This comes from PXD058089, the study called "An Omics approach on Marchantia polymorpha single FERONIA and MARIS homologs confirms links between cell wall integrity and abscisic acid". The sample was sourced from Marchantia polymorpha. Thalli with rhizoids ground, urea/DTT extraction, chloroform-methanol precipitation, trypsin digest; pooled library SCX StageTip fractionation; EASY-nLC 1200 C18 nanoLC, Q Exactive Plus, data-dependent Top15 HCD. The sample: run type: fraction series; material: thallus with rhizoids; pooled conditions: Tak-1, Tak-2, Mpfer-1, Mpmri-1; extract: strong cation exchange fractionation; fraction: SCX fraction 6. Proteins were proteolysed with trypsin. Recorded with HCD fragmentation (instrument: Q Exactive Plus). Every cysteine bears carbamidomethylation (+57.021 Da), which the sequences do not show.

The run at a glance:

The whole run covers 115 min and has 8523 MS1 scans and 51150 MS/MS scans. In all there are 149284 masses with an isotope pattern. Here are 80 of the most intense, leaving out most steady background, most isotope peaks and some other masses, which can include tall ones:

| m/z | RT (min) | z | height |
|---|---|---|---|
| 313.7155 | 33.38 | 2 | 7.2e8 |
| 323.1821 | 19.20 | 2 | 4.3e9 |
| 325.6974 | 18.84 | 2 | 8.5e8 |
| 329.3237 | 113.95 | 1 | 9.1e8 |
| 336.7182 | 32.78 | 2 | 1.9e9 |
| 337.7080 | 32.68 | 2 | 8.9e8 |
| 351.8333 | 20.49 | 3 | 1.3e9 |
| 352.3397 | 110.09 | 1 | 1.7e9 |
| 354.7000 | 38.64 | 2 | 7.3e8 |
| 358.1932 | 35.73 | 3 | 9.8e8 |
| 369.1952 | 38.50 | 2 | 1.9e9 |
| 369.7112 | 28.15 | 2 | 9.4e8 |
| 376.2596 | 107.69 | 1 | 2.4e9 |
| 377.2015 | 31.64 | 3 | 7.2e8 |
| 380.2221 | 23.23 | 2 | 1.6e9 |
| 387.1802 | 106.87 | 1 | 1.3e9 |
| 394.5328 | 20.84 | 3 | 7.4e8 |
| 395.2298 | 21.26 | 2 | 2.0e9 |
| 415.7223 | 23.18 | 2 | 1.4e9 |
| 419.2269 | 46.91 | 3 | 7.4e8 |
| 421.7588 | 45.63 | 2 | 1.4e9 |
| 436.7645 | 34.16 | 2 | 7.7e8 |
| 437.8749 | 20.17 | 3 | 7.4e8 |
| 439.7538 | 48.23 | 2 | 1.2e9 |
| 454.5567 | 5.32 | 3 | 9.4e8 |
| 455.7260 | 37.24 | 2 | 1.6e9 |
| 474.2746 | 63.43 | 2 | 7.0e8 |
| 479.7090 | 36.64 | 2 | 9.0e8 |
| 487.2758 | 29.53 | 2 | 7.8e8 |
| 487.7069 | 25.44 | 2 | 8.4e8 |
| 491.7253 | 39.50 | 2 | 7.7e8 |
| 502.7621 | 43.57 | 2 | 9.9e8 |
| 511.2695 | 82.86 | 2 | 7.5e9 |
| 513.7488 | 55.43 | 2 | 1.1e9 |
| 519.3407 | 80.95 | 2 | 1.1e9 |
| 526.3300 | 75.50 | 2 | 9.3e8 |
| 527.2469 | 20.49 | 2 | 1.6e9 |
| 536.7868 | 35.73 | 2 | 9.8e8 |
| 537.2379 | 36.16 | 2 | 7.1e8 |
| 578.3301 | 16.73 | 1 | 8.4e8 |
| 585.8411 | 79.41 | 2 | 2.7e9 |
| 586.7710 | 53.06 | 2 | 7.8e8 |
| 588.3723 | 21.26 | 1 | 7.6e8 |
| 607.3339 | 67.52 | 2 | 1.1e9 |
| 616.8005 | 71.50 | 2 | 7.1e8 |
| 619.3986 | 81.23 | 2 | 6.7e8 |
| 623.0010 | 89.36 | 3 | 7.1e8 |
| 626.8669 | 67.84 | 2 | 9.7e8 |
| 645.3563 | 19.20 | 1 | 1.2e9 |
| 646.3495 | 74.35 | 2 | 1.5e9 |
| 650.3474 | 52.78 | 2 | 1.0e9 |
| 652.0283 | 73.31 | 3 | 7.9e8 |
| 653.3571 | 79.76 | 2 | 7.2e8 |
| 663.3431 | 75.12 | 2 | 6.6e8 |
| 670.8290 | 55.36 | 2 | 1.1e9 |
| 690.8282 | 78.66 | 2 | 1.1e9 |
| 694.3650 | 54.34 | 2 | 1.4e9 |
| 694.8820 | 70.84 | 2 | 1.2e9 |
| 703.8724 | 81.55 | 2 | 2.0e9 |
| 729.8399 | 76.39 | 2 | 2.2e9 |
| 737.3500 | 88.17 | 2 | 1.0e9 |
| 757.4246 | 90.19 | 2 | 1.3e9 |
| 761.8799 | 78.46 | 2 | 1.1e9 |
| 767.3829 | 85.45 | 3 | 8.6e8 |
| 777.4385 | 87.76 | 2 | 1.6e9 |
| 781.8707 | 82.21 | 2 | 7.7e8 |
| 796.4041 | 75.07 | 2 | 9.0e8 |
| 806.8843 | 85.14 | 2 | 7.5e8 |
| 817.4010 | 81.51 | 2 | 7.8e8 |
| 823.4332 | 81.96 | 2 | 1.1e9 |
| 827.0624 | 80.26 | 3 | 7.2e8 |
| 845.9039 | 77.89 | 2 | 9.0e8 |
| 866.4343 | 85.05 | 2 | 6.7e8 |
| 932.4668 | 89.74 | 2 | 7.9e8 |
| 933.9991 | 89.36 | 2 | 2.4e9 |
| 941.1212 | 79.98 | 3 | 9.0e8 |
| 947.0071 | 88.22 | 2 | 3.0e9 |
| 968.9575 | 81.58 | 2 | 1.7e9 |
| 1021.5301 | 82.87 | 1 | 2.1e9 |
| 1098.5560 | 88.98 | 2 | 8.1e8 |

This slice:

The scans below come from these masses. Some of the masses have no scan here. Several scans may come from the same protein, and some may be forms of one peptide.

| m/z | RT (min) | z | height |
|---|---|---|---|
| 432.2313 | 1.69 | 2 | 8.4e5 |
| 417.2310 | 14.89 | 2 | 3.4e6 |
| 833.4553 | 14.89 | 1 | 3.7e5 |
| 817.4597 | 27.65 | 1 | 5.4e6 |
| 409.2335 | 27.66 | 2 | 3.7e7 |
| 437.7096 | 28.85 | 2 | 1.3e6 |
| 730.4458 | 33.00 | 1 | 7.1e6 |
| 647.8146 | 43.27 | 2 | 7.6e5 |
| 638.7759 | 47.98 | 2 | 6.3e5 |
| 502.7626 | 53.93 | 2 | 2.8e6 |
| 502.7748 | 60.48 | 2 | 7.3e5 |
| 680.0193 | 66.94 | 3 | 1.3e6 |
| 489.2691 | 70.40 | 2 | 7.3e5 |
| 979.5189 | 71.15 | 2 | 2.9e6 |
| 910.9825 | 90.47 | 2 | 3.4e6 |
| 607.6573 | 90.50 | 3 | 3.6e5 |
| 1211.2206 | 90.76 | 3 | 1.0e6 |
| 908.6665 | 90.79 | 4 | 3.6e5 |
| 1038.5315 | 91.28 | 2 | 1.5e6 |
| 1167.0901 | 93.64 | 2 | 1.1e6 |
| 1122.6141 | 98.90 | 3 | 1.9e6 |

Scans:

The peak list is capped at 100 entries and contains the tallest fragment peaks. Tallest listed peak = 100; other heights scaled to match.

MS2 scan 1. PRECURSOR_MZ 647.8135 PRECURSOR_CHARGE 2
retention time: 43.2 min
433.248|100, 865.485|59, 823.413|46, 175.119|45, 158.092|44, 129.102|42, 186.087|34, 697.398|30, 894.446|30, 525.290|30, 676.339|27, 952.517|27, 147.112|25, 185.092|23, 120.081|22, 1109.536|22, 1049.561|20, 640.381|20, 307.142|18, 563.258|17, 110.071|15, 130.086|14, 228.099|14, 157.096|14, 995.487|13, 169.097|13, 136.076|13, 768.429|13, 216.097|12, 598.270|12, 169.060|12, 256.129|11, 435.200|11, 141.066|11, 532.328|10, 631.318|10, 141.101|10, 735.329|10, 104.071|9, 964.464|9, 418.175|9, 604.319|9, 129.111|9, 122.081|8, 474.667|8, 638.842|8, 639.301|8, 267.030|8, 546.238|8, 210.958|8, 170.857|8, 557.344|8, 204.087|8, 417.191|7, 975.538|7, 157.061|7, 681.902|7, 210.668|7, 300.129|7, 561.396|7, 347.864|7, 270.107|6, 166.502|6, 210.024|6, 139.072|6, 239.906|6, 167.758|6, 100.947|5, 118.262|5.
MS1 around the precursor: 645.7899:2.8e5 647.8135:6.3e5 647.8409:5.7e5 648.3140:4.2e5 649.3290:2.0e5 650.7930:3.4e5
Ions assigned: 147.11 = y1 +K; 307.14 = y2 +C; 435.20 = y3 +Q; 563.26 = y4 +Q; 676.34 = y5 +L; 823.41 = y6 +F; 894.45 = y7 +A; 995.49 = y8 +T; 1109.54 = y9 +N; 186.09 = b2 +NA; 300.13 = b3 +N; 129.10 = y1-H2O; 130.09 = y1-NH3; 417.19 = y3-H2O; 418.18 = y3-NH3; 169.06 = b2-NH3; 158.09 = a2; 639.30 = parent-NH3(2+); 120.08 = imm. F
Assignment: NANTAFLQQCK
Confidence: 99%
From: Uncharacterized protein (AXG93_4542s1010, A0A176W0I5)

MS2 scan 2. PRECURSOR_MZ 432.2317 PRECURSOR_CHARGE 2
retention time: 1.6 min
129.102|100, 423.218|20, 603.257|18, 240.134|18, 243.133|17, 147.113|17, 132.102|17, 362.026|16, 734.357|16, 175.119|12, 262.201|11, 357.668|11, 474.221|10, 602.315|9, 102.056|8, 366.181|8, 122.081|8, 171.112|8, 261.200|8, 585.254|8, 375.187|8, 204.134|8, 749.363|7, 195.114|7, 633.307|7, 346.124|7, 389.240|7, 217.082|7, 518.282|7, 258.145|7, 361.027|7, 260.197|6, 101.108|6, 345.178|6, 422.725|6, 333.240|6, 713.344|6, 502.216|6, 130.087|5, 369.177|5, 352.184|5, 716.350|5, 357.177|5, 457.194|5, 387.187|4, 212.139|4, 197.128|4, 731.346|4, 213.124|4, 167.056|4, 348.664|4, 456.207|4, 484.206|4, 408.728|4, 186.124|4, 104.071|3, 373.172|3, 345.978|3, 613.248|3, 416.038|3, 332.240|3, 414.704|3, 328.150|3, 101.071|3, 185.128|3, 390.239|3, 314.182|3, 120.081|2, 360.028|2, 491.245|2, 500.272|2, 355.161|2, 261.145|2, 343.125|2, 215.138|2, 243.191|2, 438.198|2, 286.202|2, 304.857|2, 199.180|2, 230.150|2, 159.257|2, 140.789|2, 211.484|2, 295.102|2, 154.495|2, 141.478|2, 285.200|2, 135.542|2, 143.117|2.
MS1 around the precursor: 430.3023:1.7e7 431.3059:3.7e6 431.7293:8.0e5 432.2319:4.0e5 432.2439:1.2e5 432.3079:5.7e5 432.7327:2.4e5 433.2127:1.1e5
Ions assigned: 132.10 = y1 +L; 261.15 = y2 +E; 389.24 = y3 +K; 518.28 = y4 +E; 633.31 = y5 +D; 734.36 = y6 +T; 230.15 = b2 +KT; 345.18 = b3 +D; 474.22 = b4 +E; 602.32 = b5 +K; 366.18 = b6(2+) +E; 243.13 = y2-H2O; 500.27 = y4-H2O; 716.35 = y6-H2O; 212.14 = b2-H2O; 213.12 = b2-NH3; 328.15 = b3-NH3; 456.21 = b4-H2O; 457.19 = b4-NH3; 713.34 = b6-H2O; 357.18 = b6-H2O(2+); 357.67 = b6-NH3(2+); 101.11 = a1; 422.73 = parent-H2O(2+); 423.22 = parent-NH3(2+); 346.12 = int TDE; 355.16 = int DEK-H2O; 369.18 = int EKE-H2O; 373.17 = int DEK; 387.19 = int EKE; 502.22 = int DEKE; 102.06 = imm. E
Assignment: KTDEKEL isolated at M+1
Confidence: 99%
From: Uncharacterized protein (AXG93_4542s1010, A0A176W0I5)

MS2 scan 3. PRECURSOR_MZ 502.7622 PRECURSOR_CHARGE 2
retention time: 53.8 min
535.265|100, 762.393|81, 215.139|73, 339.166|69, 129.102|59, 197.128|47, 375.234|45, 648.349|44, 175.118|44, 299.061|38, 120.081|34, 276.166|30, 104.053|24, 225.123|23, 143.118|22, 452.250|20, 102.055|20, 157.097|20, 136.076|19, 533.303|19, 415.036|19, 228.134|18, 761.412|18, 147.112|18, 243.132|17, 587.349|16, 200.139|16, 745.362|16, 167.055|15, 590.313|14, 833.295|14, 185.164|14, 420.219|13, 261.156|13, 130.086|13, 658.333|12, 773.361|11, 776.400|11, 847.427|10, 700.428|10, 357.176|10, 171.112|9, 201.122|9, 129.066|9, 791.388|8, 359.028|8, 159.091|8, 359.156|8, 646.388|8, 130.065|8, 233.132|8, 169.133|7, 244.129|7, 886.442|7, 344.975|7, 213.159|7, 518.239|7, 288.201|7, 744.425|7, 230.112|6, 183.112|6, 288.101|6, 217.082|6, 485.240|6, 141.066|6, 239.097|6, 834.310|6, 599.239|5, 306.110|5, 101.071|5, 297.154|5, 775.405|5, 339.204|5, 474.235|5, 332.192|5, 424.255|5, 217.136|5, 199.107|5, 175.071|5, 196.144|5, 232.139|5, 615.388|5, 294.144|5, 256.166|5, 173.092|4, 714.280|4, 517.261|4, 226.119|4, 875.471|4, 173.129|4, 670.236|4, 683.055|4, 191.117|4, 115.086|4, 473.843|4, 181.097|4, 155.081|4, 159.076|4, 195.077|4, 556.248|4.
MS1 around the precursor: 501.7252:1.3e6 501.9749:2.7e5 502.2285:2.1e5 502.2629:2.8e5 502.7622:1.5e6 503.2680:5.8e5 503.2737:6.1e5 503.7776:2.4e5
Ions assigned: 175.12 = y1 +R; 276.17 = y2 +T; 375.23 = y3 +V; 535.27 = y4 +C; 648.35 = y5 +L; 762.39 = y6 +N; 875.47 = y7 +L; 243.13 = b2 +EL; 357.18 = b3 +N; 518.24 = y4-NH3; 745.36 = y6-NH3; 225.12 = b2-H2O; 339.17 = b3-H2O; 452.25 = b4-H2O; 102.06 = a1; 215.14 = a2; 173.13 = int VT-CO; 183.11 = int VT-H2O; 200.14 = int LN-CO; 201.12 = int VT; 228.13 = int LN; 474.24 = int LCVT
Assignment: ELNLCVTR
Confidence: 99%
From: Uncharacterized protein (AXG93_4542s1010, A0A176W0I5)

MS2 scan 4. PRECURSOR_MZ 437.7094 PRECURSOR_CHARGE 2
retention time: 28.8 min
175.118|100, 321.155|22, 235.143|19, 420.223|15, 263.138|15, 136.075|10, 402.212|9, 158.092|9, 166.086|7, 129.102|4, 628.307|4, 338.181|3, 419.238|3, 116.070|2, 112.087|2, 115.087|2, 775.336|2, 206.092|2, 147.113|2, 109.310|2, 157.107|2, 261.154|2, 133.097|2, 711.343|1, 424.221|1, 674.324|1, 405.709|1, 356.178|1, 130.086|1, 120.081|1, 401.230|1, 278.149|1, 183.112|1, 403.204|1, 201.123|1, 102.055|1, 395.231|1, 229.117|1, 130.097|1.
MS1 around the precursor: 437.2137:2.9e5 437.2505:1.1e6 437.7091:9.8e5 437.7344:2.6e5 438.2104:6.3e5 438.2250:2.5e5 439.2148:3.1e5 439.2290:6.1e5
Ions assigned: 147.11 = y1 +K; 261.15 = y2 +N; 424.22 = y3 +Y; 628.31 = y5 +GF; 775.34 = y6 +M(+15.99); 129.10 = y1-H2O; 130.09 = y1-NH3; 711.34 = y6-CH4SO; 183.11 = b2-CH4SO; 405.71 = parent-CH4SO(2+); 120.08 = imm. F; 136.08 = imm. Y
Assignment: VM(+15.99)GFYNK
Confidence: 90%
From: Uncharacterized protein (AXG93_4542s1010, A0A176W0I5)

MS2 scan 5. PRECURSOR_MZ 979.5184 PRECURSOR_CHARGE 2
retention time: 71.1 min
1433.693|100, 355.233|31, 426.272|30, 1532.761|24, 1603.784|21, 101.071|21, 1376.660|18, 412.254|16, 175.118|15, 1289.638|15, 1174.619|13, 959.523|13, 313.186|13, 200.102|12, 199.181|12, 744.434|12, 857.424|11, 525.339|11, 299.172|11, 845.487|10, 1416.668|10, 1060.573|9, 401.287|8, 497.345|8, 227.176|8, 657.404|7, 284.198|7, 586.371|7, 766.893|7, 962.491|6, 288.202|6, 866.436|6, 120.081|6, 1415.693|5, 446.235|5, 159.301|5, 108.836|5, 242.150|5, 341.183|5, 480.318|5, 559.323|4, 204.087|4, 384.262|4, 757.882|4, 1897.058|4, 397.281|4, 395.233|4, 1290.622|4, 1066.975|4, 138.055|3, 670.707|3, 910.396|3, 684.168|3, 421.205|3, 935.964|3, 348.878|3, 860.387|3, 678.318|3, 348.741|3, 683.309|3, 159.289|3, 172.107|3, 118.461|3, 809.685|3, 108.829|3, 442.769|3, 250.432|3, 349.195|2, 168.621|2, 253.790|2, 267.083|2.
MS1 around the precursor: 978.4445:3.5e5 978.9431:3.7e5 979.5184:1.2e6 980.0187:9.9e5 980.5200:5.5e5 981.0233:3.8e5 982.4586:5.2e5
Ions assigned: 175.12 = y1 +R; 288.20 = y2 +I; 401.29 = y3 +L; 586.37 = y5 +NA; 657.40 = y6 +A; 744.43 = y7 +S; 845.49 = y8 +T; 959.52 = y9 +N; 1060.57 = y10 +T; 1174.62 = y11 +N; 1289.64 = y12 +D; 1376.66 = y13 +S; 1433.69 = y14 +G; 1532.76 = y15 +V; 766.89 = y15(2+); 1603.78 = y16 +A; 866.44 = y17(2+) +Q; 227.18 = b2 +IL; 355.23 = b3 +Q; 426.27 = b4 +A; 525.34 = b5 +V; 384.26 = y3-NH3; 1415.69 = y14-H2O; 1416.67 = y14-NH3; 757.88 = y15-H2O(2+); 857.42 = y17-H2O(2+); 199.18 = a2; 497.35 = a5; 172.11 = int QA-CO; 200.10 = int QA; 242.15 = int LQ; 299.17 = int QAV; 313.19 = int LQA; 412.25 = int LQAV; 101.07 = imm. Q
Assignment: ILQAVGSDNTNTSANALIR
Confidence: 99%
From: Uncharacterized protein (AXG93_3776s1050, A0A176VWS5)

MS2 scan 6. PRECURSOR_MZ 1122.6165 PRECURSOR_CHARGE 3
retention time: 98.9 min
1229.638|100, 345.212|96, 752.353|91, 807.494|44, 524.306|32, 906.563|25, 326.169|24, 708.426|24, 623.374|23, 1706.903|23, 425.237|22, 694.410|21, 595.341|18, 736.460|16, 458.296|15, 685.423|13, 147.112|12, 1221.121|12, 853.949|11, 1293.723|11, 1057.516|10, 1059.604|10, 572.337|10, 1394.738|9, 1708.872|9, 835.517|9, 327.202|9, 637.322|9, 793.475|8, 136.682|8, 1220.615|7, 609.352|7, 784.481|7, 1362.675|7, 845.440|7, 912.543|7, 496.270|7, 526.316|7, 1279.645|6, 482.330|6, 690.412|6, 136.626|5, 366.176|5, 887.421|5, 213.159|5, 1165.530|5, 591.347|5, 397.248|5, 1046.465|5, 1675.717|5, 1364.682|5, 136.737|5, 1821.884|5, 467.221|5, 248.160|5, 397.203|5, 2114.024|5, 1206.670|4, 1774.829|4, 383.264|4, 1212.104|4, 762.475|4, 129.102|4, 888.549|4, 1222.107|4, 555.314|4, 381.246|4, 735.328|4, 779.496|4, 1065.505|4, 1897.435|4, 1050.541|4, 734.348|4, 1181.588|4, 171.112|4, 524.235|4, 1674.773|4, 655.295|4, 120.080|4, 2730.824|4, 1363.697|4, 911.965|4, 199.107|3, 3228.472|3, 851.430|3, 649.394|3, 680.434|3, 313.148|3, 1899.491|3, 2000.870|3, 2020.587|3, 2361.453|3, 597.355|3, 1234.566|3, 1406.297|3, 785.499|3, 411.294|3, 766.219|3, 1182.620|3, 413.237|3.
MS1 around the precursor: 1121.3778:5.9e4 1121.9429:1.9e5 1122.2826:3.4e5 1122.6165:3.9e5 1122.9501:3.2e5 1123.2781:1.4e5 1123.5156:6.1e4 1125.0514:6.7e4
Ions assigned: no ion series assigned
Assignment: unidentified

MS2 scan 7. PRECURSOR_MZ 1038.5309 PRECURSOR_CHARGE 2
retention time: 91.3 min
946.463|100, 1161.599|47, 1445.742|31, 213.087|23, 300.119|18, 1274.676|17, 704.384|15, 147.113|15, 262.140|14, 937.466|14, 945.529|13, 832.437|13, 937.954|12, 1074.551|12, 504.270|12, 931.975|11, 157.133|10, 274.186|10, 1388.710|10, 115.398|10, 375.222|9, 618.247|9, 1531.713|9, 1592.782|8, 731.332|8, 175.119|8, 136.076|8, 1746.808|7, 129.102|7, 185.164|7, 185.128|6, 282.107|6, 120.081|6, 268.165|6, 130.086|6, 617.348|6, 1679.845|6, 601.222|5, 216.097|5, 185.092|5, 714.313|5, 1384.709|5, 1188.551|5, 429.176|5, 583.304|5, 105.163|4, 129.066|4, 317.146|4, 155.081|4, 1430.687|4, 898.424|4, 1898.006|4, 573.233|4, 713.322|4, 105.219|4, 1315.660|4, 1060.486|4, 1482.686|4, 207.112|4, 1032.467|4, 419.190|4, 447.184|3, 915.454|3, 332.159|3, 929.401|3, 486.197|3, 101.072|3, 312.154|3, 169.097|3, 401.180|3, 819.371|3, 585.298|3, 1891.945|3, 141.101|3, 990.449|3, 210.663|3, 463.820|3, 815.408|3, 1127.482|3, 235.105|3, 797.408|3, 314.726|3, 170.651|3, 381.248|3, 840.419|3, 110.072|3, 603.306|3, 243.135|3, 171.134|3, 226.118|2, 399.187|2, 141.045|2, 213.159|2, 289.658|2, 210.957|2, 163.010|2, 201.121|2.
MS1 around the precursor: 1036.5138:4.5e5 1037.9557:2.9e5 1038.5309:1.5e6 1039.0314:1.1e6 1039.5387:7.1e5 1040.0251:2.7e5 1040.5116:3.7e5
Ions assigned: 147.11 = y1 +K; 262.14 = y2 +D; 375.22 = y3 +I; 504.27 = y4 +E; 617.35 = y5 +L; 704.38 = y6 +S; 832.44 = y7 +Q; 945.53 = y8 +L; 1074.55 = y9 +E; 1161.60 = y10 +S; 1274.68 = y11 +L; 1388.71 = y12 +N; 1445.74 = y13 +G; 1679.85 = y15 +SF; 840.42 = y15(2+); 1891.95 = y17 +PD; 946.46 = y17(2+); 185.13 = b2 +AL; 915.45 = b9; 129.10 = y1-H2O; 130.09 = y1-NH3; 815.41 = y7-NH3; 937.47 = y17-H2O(2+); 937.95 = y17-NH3(2+); 898.42 = b9-NH3; 157.13 = a2; 185.09 = int PD-CO; 201.12 = int LS; 207.11 = int SF-CO; 213.09 = int PD; 216.10 = int QS; 235.11 = int SF; 243.14 = int EL; 282.11 = int PDS-H2O; 300.12 = int PDS; 447.18 = int PDSF; 618.25 = int PDSFGN; 101.07 = imm. Q; 120.08 = imm. F
Assignment: ALPDSFGNLSELQSLEIDK
Confidence: 99%
From: Uncharacterized protein (MARPO_0107s0021, A0A2R6WD14)

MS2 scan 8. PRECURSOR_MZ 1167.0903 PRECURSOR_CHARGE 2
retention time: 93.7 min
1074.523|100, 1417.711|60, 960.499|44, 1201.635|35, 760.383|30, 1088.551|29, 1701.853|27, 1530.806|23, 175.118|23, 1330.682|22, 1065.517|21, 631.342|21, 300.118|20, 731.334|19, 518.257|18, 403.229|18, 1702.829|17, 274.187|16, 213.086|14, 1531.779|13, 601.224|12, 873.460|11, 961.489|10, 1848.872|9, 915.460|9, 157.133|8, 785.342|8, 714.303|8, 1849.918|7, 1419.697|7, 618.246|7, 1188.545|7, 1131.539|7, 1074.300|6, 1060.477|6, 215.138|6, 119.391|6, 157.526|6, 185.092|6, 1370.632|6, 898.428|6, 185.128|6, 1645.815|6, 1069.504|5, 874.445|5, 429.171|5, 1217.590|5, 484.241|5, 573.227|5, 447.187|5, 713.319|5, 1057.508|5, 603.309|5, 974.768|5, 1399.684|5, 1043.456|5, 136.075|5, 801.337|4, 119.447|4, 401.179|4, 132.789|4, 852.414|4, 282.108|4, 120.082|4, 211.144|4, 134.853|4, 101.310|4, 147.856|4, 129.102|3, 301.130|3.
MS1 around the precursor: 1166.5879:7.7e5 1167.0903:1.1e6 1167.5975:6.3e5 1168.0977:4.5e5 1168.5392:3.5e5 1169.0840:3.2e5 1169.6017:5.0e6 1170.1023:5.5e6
Ions assigned: 175.12 = y1 +R; 274.19 = y2 +V; 403.23 = y3 +E; 518.26 = y4 +D; 631.34 = y5 +I; 760.38 = y6 +E; 873.46 = y7 +L; 960.50 = y8 +S; 1088.55 = y9 +Q; 1201.64 = y10 +L; 1330.68 = y11 +E; 1417.71 = y12 +S; 1530.81 = y13 +L; 1074.52 = y19(2+); 185.13 = b2 +AL; 484.24 = b5 +PDS; 915.46 = b9; 1131.54 = b11 +SE; 1701.85 = b16; 1399.68 = y12-H2O; 1065.52 = y19-H2O(2+); 785.34 = b8-NH3; 898.43 = b9-NH3; 157.13 = a2; 185.09 = int PD-CO; 211.14 = int LP; 213.09 = int PD; 282.11 = int PDS-H2O; 300.12 = int PDS; 447.19 = int PDSF; 618.25 = int PDSFGN; 120.08 = imm. F
Assignment: ALPDSFGNLSELQSLEIDEVR isolated at M+1
Confidence: 99%
From: a variant or close relative of Uncharacterized protein (MARPO_0107s0021, A0A2R6WD14)

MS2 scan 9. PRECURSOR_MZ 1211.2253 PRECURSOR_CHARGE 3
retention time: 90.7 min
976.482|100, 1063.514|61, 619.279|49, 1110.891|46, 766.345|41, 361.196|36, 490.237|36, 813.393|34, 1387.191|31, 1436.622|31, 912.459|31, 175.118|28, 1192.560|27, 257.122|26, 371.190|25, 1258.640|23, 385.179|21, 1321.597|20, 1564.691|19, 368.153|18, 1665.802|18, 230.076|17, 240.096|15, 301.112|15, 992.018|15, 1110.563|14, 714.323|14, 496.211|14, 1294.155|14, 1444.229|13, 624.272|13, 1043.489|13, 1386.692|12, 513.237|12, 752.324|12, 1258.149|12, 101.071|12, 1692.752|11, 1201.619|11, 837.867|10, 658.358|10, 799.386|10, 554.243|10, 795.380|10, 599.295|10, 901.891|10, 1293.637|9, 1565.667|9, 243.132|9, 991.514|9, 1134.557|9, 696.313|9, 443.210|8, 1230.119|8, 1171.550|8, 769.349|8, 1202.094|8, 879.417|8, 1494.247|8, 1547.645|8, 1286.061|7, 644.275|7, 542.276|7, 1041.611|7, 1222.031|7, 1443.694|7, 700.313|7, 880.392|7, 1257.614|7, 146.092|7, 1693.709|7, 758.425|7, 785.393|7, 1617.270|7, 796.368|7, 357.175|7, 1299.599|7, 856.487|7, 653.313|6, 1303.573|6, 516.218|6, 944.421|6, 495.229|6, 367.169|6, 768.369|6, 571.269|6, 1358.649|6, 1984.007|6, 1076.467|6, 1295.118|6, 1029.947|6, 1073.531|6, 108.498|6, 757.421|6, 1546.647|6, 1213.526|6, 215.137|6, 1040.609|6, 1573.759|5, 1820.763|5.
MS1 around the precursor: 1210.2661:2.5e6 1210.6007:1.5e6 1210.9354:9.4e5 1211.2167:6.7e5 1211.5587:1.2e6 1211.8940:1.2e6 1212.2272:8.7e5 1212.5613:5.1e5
Ions assigned: 175.12 = y1 +R; 361.20 = y2 +W; 490.24 = y3 +E; 619.28 = y4 +E; 766.35 = y5 +F; 976.48 = y7 +PL; 1063.51 = y8 +S; 1192.56 = y9 +E; 1321.60 = y10 +E; 1436.62 = y11 +D; 1564.69 = y12 +Q; 1692.75 = y13 +Q; 243.13 = b2 +LE; 371.19 = b3 +Q; 599.30 = b5 +LD; 714.32 = b6 +D; 813.39 = b7 +V; 912.46 = b8 +V; 1171.55 = b10 +MQ; 1547.65 = y12-NH3; 837.87 = y13-H2O(2+); 901.89 = y14-H2O(2+); 1029.95 = y16-H2O(2+); 1222.03 = y19-H2O(2+); 1286.06 = y20-H2O(2+); 696.31 = b6-H2O; 795.38 = b7-H2O; 796.37 = b7-NH3; 215.14 = a2; 785.39 = a7; 257.12 = int QQ; 357.18 = int QLD; 385.18 = int QQQ; 443.21 = int LDDV; 513.24 = int QQQQ; 516.22 = int MQQQ; 101.07 = imm. Q
Assignment: LEQLDDVVMQQQQQQQQQDEESPLFEEWR
Confidence: 99%
From: Uncharacterized protein (AXG93_4542s1010, A0A176W0I5)

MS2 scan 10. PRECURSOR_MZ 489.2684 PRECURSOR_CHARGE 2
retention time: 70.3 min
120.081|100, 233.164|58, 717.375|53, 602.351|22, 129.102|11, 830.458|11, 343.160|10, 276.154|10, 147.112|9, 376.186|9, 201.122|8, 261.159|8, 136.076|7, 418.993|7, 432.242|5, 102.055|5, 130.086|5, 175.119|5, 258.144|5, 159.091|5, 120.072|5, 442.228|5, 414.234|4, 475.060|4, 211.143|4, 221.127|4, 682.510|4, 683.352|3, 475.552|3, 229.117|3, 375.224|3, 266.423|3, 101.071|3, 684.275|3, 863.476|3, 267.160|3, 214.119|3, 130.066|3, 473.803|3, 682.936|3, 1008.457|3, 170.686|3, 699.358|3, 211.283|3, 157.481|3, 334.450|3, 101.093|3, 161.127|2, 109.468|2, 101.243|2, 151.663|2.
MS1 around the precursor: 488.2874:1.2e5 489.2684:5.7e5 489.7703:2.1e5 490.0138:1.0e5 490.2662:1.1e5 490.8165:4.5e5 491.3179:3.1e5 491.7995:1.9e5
Ions assigned: 147.11 = y1 +K; 276.15 = y2 +E; 375.22 = y3 +V; 432.24 = y4 +G; 602.35 = y6 +LG; 717.38 = y7 +D; 830.46 = y8 +L; 261.16 = b2 +FL; 376.19 = b3 +D; 129.10 = y1-H2O; 130.09 = y1-NH3; 258.14 = y2-H2O; 414.23 = y4-H2O; 699.36 = y7-H2O; 233.16 = a2; 201.12 = int LD-CO; 214.12 = int GGV; 229.12 = int LD; 343.16 = int DLGG; 102.06 = imm. E; 120.08 = imm. F
Assignment: FLDLGGVEK
Confidence: 99%
From: Cytochrome P450 (AXG93_927s1100, A0A176VJ57)

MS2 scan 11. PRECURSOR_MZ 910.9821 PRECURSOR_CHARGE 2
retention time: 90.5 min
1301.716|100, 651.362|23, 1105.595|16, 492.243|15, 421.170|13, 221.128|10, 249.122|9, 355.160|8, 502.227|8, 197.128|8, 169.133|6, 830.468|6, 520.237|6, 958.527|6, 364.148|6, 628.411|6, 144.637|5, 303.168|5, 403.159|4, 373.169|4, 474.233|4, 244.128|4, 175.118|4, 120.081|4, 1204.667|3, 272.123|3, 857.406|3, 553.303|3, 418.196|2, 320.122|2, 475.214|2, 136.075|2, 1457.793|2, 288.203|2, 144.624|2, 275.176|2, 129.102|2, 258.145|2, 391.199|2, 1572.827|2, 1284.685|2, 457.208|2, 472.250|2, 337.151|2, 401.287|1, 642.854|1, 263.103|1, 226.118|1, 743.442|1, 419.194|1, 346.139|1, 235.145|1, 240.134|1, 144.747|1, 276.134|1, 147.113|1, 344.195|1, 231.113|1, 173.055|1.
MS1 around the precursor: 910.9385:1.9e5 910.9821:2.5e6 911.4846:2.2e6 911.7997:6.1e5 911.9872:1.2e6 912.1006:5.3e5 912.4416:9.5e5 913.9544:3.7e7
Ions assigned: 175.12 = y1 +R; 288.20 = y2 +L; 401.29 = y3 +I; 628.41 = y5 +NL; 743.44 = y6 +D; 830.47 = y7 +S; 958.53 = y8 +Q; 1105.60 = y9 +F; 553.30 = y9(2+); 1204.67 = y10 +V; 1301.72 = y11 +P; 651.36 = y11(2+); 1457.79 = y13 +GV; 1572.83 = y14 +D; 249.12 = b2 +TF; 364.15 = b3 +D; 421.17 = b4 +G; 520.24 = b5 +V; 1284.69 = y11-NH3; 642.85 = y11-NH3(2+); 231.11 = b2-H2O; 346.14 = b3-H2O; 403.16 = b4-H2O; 502.23 = b5-H2O; 221.13 = a2; 492.24 = a5; 169.13 = int VP-CO; 173.06 = int DG; 197.13 = int VP; 263.10 = int FD; 272.12 = int DGV; 276.13 = int FQ; 320.12 = int FDG; 344.20 = int PVF; 472.25 = int PVFQ; 120.08 = imm. F
Assignment: TFDGVPVFQSDNLILR
Confidence: 99%
From: Protein TIC 22, chloroplastic (Mp_4g00880, A0AAF6B503)

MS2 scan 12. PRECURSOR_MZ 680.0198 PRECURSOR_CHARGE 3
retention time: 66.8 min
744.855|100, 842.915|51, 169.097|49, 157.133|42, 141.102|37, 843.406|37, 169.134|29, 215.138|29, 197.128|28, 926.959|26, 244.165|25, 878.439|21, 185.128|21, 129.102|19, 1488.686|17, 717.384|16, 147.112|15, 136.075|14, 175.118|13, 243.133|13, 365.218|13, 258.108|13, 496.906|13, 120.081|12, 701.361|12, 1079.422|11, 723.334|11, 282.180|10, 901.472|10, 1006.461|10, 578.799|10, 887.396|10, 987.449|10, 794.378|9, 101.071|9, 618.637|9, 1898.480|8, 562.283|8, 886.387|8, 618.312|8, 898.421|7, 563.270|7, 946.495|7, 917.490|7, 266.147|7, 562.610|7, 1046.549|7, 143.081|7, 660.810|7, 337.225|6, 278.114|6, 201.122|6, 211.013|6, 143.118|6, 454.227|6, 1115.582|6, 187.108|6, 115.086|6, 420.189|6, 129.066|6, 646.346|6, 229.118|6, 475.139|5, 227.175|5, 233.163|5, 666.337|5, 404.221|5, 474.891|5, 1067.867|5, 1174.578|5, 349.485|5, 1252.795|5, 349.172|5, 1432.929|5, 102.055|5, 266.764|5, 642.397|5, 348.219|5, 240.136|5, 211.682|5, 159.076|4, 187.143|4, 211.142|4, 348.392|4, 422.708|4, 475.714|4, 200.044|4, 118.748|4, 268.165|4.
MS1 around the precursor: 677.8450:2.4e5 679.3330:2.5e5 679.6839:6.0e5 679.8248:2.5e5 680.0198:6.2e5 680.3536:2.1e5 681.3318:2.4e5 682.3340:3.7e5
Ions assigned: 147.11 = y1 +K; 563.27 = y5; 660.81 = y11(2+); 744.86 = y13(2+) +PA; 842.92 = y15(2+) +PV; 878.44 = y16(2+) +A; 926.96 = y17(2+) +P; 618.31 = y17(3+); 185.13 = b2 +AL; 282.18 = b3 +P; 129.10 = y1-H2O; 157.13 = a2; 266.15 = int PAP; 268.17 = int APV; 365.22 = int PAPV; 102.06 = imm. E
Assignment: ALPAPVPAIKEEEEESAEK isolated at M+1
Confidence: 99%
From: GTD-binding domain-containing protein (Mp_6g15460, A0AAF6BSC3)

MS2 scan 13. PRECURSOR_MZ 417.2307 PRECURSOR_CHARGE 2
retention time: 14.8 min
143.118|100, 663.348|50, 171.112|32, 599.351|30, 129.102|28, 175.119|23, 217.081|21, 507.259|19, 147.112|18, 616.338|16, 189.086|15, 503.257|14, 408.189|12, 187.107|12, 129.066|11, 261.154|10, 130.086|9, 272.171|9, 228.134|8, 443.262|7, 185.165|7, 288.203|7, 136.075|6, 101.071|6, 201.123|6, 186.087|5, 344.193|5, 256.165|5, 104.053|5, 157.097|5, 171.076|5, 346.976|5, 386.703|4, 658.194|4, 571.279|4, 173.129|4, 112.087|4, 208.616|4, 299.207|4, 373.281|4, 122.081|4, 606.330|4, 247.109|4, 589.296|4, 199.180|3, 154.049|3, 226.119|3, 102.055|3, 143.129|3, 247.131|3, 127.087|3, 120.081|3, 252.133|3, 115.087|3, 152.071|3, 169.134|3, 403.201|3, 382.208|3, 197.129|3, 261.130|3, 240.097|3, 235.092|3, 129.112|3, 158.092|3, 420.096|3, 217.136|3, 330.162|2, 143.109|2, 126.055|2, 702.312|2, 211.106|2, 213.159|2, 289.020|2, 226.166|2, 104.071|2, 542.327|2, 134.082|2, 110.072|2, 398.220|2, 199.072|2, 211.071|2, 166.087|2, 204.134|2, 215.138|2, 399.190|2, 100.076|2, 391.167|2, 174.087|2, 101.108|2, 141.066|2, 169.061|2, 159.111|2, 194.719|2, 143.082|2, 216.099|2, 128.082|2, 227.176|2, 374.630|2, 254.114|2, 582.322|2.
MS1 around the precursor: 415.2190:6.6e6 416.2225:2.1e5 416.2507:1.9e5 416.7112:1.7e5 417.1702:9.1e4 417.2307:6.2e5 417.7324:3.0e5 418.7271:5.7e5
Ions assigned: 147.11 = y1 +K; 261.15 = y2 +N; 408.19 = y3 +M(+15.99); 507.26 = y4 +V; 606.33 = y5 +V; 663.35 = y6 +G; 171.11 = b2 +AV; 228.13 = b3 +G; 129.10 = y1-H2O; 130.09 = y1-NH3; 344.19 = y3-CH4SO; 391.17 = y3-NH3; 443.26 = y4-CH4SO; 542.33 = y5-CH4SO; 589.30 = y5-NH3; 599.35 = y6-CH4SO; 143.12 = a2; 256.17 = int VGV; 403.20 = int GVVM(+15.99); 101.11 = imm. K; 104.05 = imm. M
Assignment: AVGVVM(+15.99)NK
Confidence: 99%
From: 60S ribosomal protein L21 (AXG93_3893s1150, A0A176WA97)

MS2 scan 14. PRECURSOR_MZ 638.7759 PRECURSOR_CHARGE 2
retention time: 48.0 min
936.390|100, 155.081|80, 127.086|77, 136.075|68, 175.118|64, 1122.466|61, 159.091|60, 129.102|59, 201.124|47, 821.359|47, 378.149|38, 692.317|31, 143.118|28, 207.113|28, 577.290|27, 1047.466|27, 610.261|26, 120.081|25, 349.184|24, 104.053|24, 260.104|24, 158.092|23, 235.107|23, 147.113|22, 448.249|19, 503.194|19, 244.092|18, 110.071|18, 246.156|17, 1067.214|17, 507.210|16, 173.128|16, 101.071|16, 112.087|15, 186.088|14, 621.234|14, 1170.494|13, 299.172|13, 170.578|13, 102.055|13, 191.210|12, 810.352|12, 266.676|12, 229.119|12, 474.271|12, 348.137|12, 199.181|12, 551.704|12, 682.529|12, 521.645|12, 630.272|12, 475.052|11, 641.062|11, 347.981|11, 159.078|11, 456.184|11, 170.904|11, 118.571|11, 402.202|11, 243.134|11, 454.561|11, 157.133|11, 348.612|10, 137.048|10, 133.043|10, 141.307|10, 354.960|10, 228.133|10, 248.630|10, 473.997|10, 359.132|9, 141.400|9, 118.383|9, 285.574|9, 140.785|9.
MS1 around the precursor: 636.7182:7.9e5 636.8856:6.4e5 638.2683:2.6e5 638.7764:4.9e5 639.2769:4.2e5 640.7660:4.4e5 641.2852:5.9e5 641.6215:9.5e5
Ions assigned: 175.12 = y1 +R; 349.18 = y3 +SS; 448.25 = y4 +V; 577.29 = y5 +E; 692.32 = y6 +D; 821.36 = y7 +E; 936.39 = y8 +D; 1122.47 = y9 +W; 610.26 = y10(2+) +P; 155.08 = b2 +GP; 456.18 = b4 +WD; 158.09 = y1-NH3; 127.09 = a2; 102.06 = imm. E; 112.09 = imm. R-NH3; 159.09 = imm. W
Assignment: GPWDEDEVSSR
Confidence: 99%
From: Uncharacterized protein (Mp_3g04850, A0AAF6AXH8)

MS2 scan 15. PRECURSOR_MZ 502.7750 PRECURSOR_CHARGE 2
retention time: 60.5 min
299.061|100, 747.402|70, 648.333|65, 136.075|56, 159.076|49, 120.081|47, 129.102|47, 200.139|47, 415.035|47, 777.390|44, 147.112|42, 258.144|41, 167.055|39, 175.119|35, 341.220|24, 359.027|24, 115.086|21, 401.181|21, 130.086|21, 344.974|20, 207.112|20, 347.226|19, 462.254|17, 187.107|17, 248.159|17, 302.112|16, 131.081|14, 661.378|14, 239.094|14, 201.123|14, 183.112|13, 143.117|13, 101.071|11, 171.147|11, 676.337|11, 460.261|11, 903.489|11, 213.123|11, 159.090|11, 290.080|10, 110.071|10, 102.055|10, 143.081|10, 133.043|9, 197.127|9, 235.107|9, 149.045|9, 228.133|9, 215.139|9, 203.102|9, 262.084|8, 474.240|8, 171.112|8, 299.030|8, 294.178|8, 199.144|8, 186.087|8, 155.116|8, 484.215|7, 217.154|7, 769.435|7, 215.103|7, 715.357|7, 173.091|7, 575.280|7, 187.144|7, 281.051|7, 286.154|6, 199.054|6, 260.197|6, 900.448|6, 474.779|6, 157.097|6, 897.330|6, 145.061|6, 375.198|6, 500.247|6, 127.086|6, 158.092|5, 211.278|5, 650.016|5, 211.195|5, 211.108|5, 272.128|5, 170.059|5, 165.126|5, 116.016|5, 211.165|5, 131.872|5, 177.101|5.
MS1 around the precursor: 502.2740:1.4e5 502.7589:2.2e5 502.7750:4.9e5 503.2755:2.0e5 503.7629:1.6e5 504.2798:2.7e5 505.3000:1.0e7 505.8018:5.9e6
Ions assigned: 147.11 = y1 +K; 248.16 = y2 +T; 347.23 = y3 +V; 462.25 = y4 +N(+0.98); 648.33 = y5 +W; 747.40 = y6 +V; 903.49 = y8 +GV; 159.08 = b2 +TG; 258.14 = b3 +V; 129.10 = y1-H2O; 130.09 = y1-NH3; 131.08 = a2; 401.18 = int VWN(+0.98); 500.25 = int VVWN(+0.98); 159.09 = imm. W
Assignment: TGVVWN(+0.98)VTK
Confidence: 99%
From: 60S ribosomal protein L21 (AXG93_3893s1150, A0A176WA97)

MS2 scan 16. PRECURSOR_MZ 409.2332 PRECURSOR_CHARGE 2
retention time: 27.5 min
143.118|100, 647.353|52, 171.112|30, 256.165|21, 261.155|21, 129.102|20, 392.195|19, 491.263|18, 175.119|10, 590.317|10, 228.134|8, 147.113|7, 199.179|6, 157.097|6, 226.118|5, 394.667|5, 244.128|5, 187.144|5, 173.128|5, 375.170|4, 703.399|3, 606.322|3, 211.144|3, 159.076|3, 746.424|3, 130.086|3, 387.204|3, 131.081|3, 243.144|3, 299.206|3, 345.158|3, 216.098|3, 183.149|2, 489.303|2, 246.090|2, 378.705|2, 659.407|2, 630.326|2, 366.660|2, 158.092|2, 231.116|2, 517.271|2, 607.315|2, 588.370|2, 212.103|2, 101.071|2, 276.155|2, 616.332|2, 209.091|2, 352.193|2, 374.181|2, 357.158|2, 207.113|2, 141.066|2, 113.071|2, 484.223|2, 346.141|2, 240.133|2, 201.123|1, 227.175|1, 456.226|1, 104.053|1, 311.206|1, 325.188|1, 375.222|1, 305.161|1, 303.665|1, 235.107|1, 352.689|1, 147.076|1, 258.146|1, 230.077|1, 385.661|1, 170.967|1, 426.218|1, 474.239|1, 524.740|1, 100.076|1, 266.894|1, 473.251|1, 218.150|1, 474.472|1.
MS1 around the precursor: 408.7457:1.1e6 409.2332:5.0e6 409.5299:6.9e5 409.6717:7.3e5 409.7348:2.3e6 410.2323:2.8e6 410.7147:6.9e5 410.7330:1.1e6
Relative to scan 13, this peptide measures about 16.00 Da lighter. Shared peaks include scan 13's b2, b3, y1 and y2. Moved by the same mass: that scan's y3 to 392.20, y4 to 491.26, y6 to 647.35.
Ions assigned: 147.11 = y1 +K; 261.16 = y2 +N; 392.20 = y3 +M; 491.26 = y4 +V; 647.35 = y6 +GV; 746.42 = y7 +V; 171.11 = b2 +AV; 228.13 = b3 +G; 129.10 = y1-H2O; 130.09 = y1-NH3; 243.14 = y2-H2O; 244.13 = y2-NH3; 375.17 = y3-NH3; 473.25 = y4-H2O; 474.24 = y4-NH3; 630.33 = y6-NH3; 143.12 = a2; 157.10 = int VG; 231.12 = int VM; 246.09 = int MN; 256.17 = int VGV; 345.16 = int VMN; 387.20 = int GVVM; 104.05 = imm. M
Assignment: AVGVVMNK
Confidence: 99%
From: 60S ribosomal protein L21 (AXG93_3893s1150, A0A176WA97)

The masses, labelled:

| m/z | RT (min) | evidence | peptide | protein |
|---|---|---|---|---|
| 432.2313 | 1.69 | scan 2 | KTDEKEL isolated at M+1 | Uncharacterized protein (A0A176W0I5) |
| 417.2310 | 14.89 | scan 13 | AVGVVM(+15.99)NK | 60S ribosomal protein L21 (A0A176WA97) |
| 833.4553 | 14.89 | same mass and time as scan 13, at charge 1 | AVGVVM(+15.99)NK | 60S ribosomal protein L21 (A0A176WA97) |
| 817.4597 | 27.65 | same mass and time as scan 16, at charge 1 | AVGVVMNK | 60S ribosomal protein L21 (A0A176WA97) |
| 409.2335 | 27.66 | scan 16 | AVGVVMNK | 60S ribosomal protein L21 (A0A176WA97) |
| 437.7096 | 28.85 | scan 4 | VM(+15.99)GFYNK | Uncharacterized protein (A0A176W0I5) |
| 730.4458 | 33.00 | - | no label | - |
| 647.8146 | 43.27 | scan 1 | NANTAFLQQCK | Uncharacterized protein (A0A176W0I5) |
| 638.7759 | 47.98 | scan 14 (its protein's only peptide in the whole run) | GPWDEDEVSSR | Uncharacterized protein (A0AAF6AXH8) (rests on one peptide) |
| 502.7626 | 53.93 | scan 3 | ELNLCVTR | Uncharacterized protein (A0A176W0I5) |
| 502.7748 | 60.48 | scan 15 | TGVVWN(+0.98)VTK | 60S ribosomal protein L21 (A0A176WA97) |
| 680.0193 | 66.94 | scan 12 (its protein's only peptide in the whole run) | ALPAPVPAIKEEEEESAEK isolated at M+1 | GTD-binding domain-containing protein (A0AAF6BSC3) (rests on one peptide) |
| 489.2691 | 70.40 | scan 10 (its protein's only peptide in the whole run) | FLDLGGVEK | Cytochrome P450 (A0A176VJ57) (rests on one peptide) |
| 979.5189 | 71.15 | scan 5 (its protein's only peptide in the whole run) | ILQAVGSDNTNTSANALIR | Uncharacterized protein (A0A176VWS5) (rests on one peptide) |
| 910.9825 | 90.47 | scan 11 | TFDGVPVFQSDNLILR | Protein TIC 22, chloroplastic (A0AAF6B503) |
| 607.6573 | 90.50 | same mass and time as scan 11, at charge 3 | TFDGVPVFQSDNLILR | Protein TIC 22, chloroplastic (A0AAF6B503) |
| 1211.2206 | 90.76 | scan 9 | LEQLDDVVMQQQQQQQQQDEESPLFEEWR | Uncharacterized protein (A0A176W0I5) |
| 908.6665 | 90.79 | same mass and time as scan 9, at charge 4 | LEQLDDVVMQQQQQQQQQDEESPLFEEWR | Uncharacterized protein (A0A176W0I5) |
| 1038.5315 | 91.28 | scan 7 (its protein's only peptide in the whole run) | ALPDSFGNLSELQSLEIDK | Uncharacterized protein (A0A2R6WD14) (rests on one peptide) |
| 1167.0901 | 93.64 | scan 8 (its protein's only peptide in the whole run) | ALPDSFGNLSELQSLEIDEVR isolated at M+1 | a variant or close relative of Uncharacterized protein (A0A2R6WD14) (rests on one peptide) |
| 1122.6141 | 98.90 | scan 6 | no label | - |

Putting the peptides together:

- Scans 1, 2, 3, 4 and 9: 5 peptides of Uncharacterized protein (AXG93_4542s1010, A0A176W0I5). These scans cover residues 161-189, 221-231, 510-516 and 536-548 of its 720 residues.
- Scans 7 and 8: 2 peptides of Uncharacterized protein (MARPO_0107s0021, A0A2R6WD14) or of its close relatives.
- Scans 13, 15 and 16: 2 peptides of 60S ribosomal protein L21 (AXG93_3893s1150, A0A176WA97). These scans cover residues 61-69 and 71-78 of its 165 residues.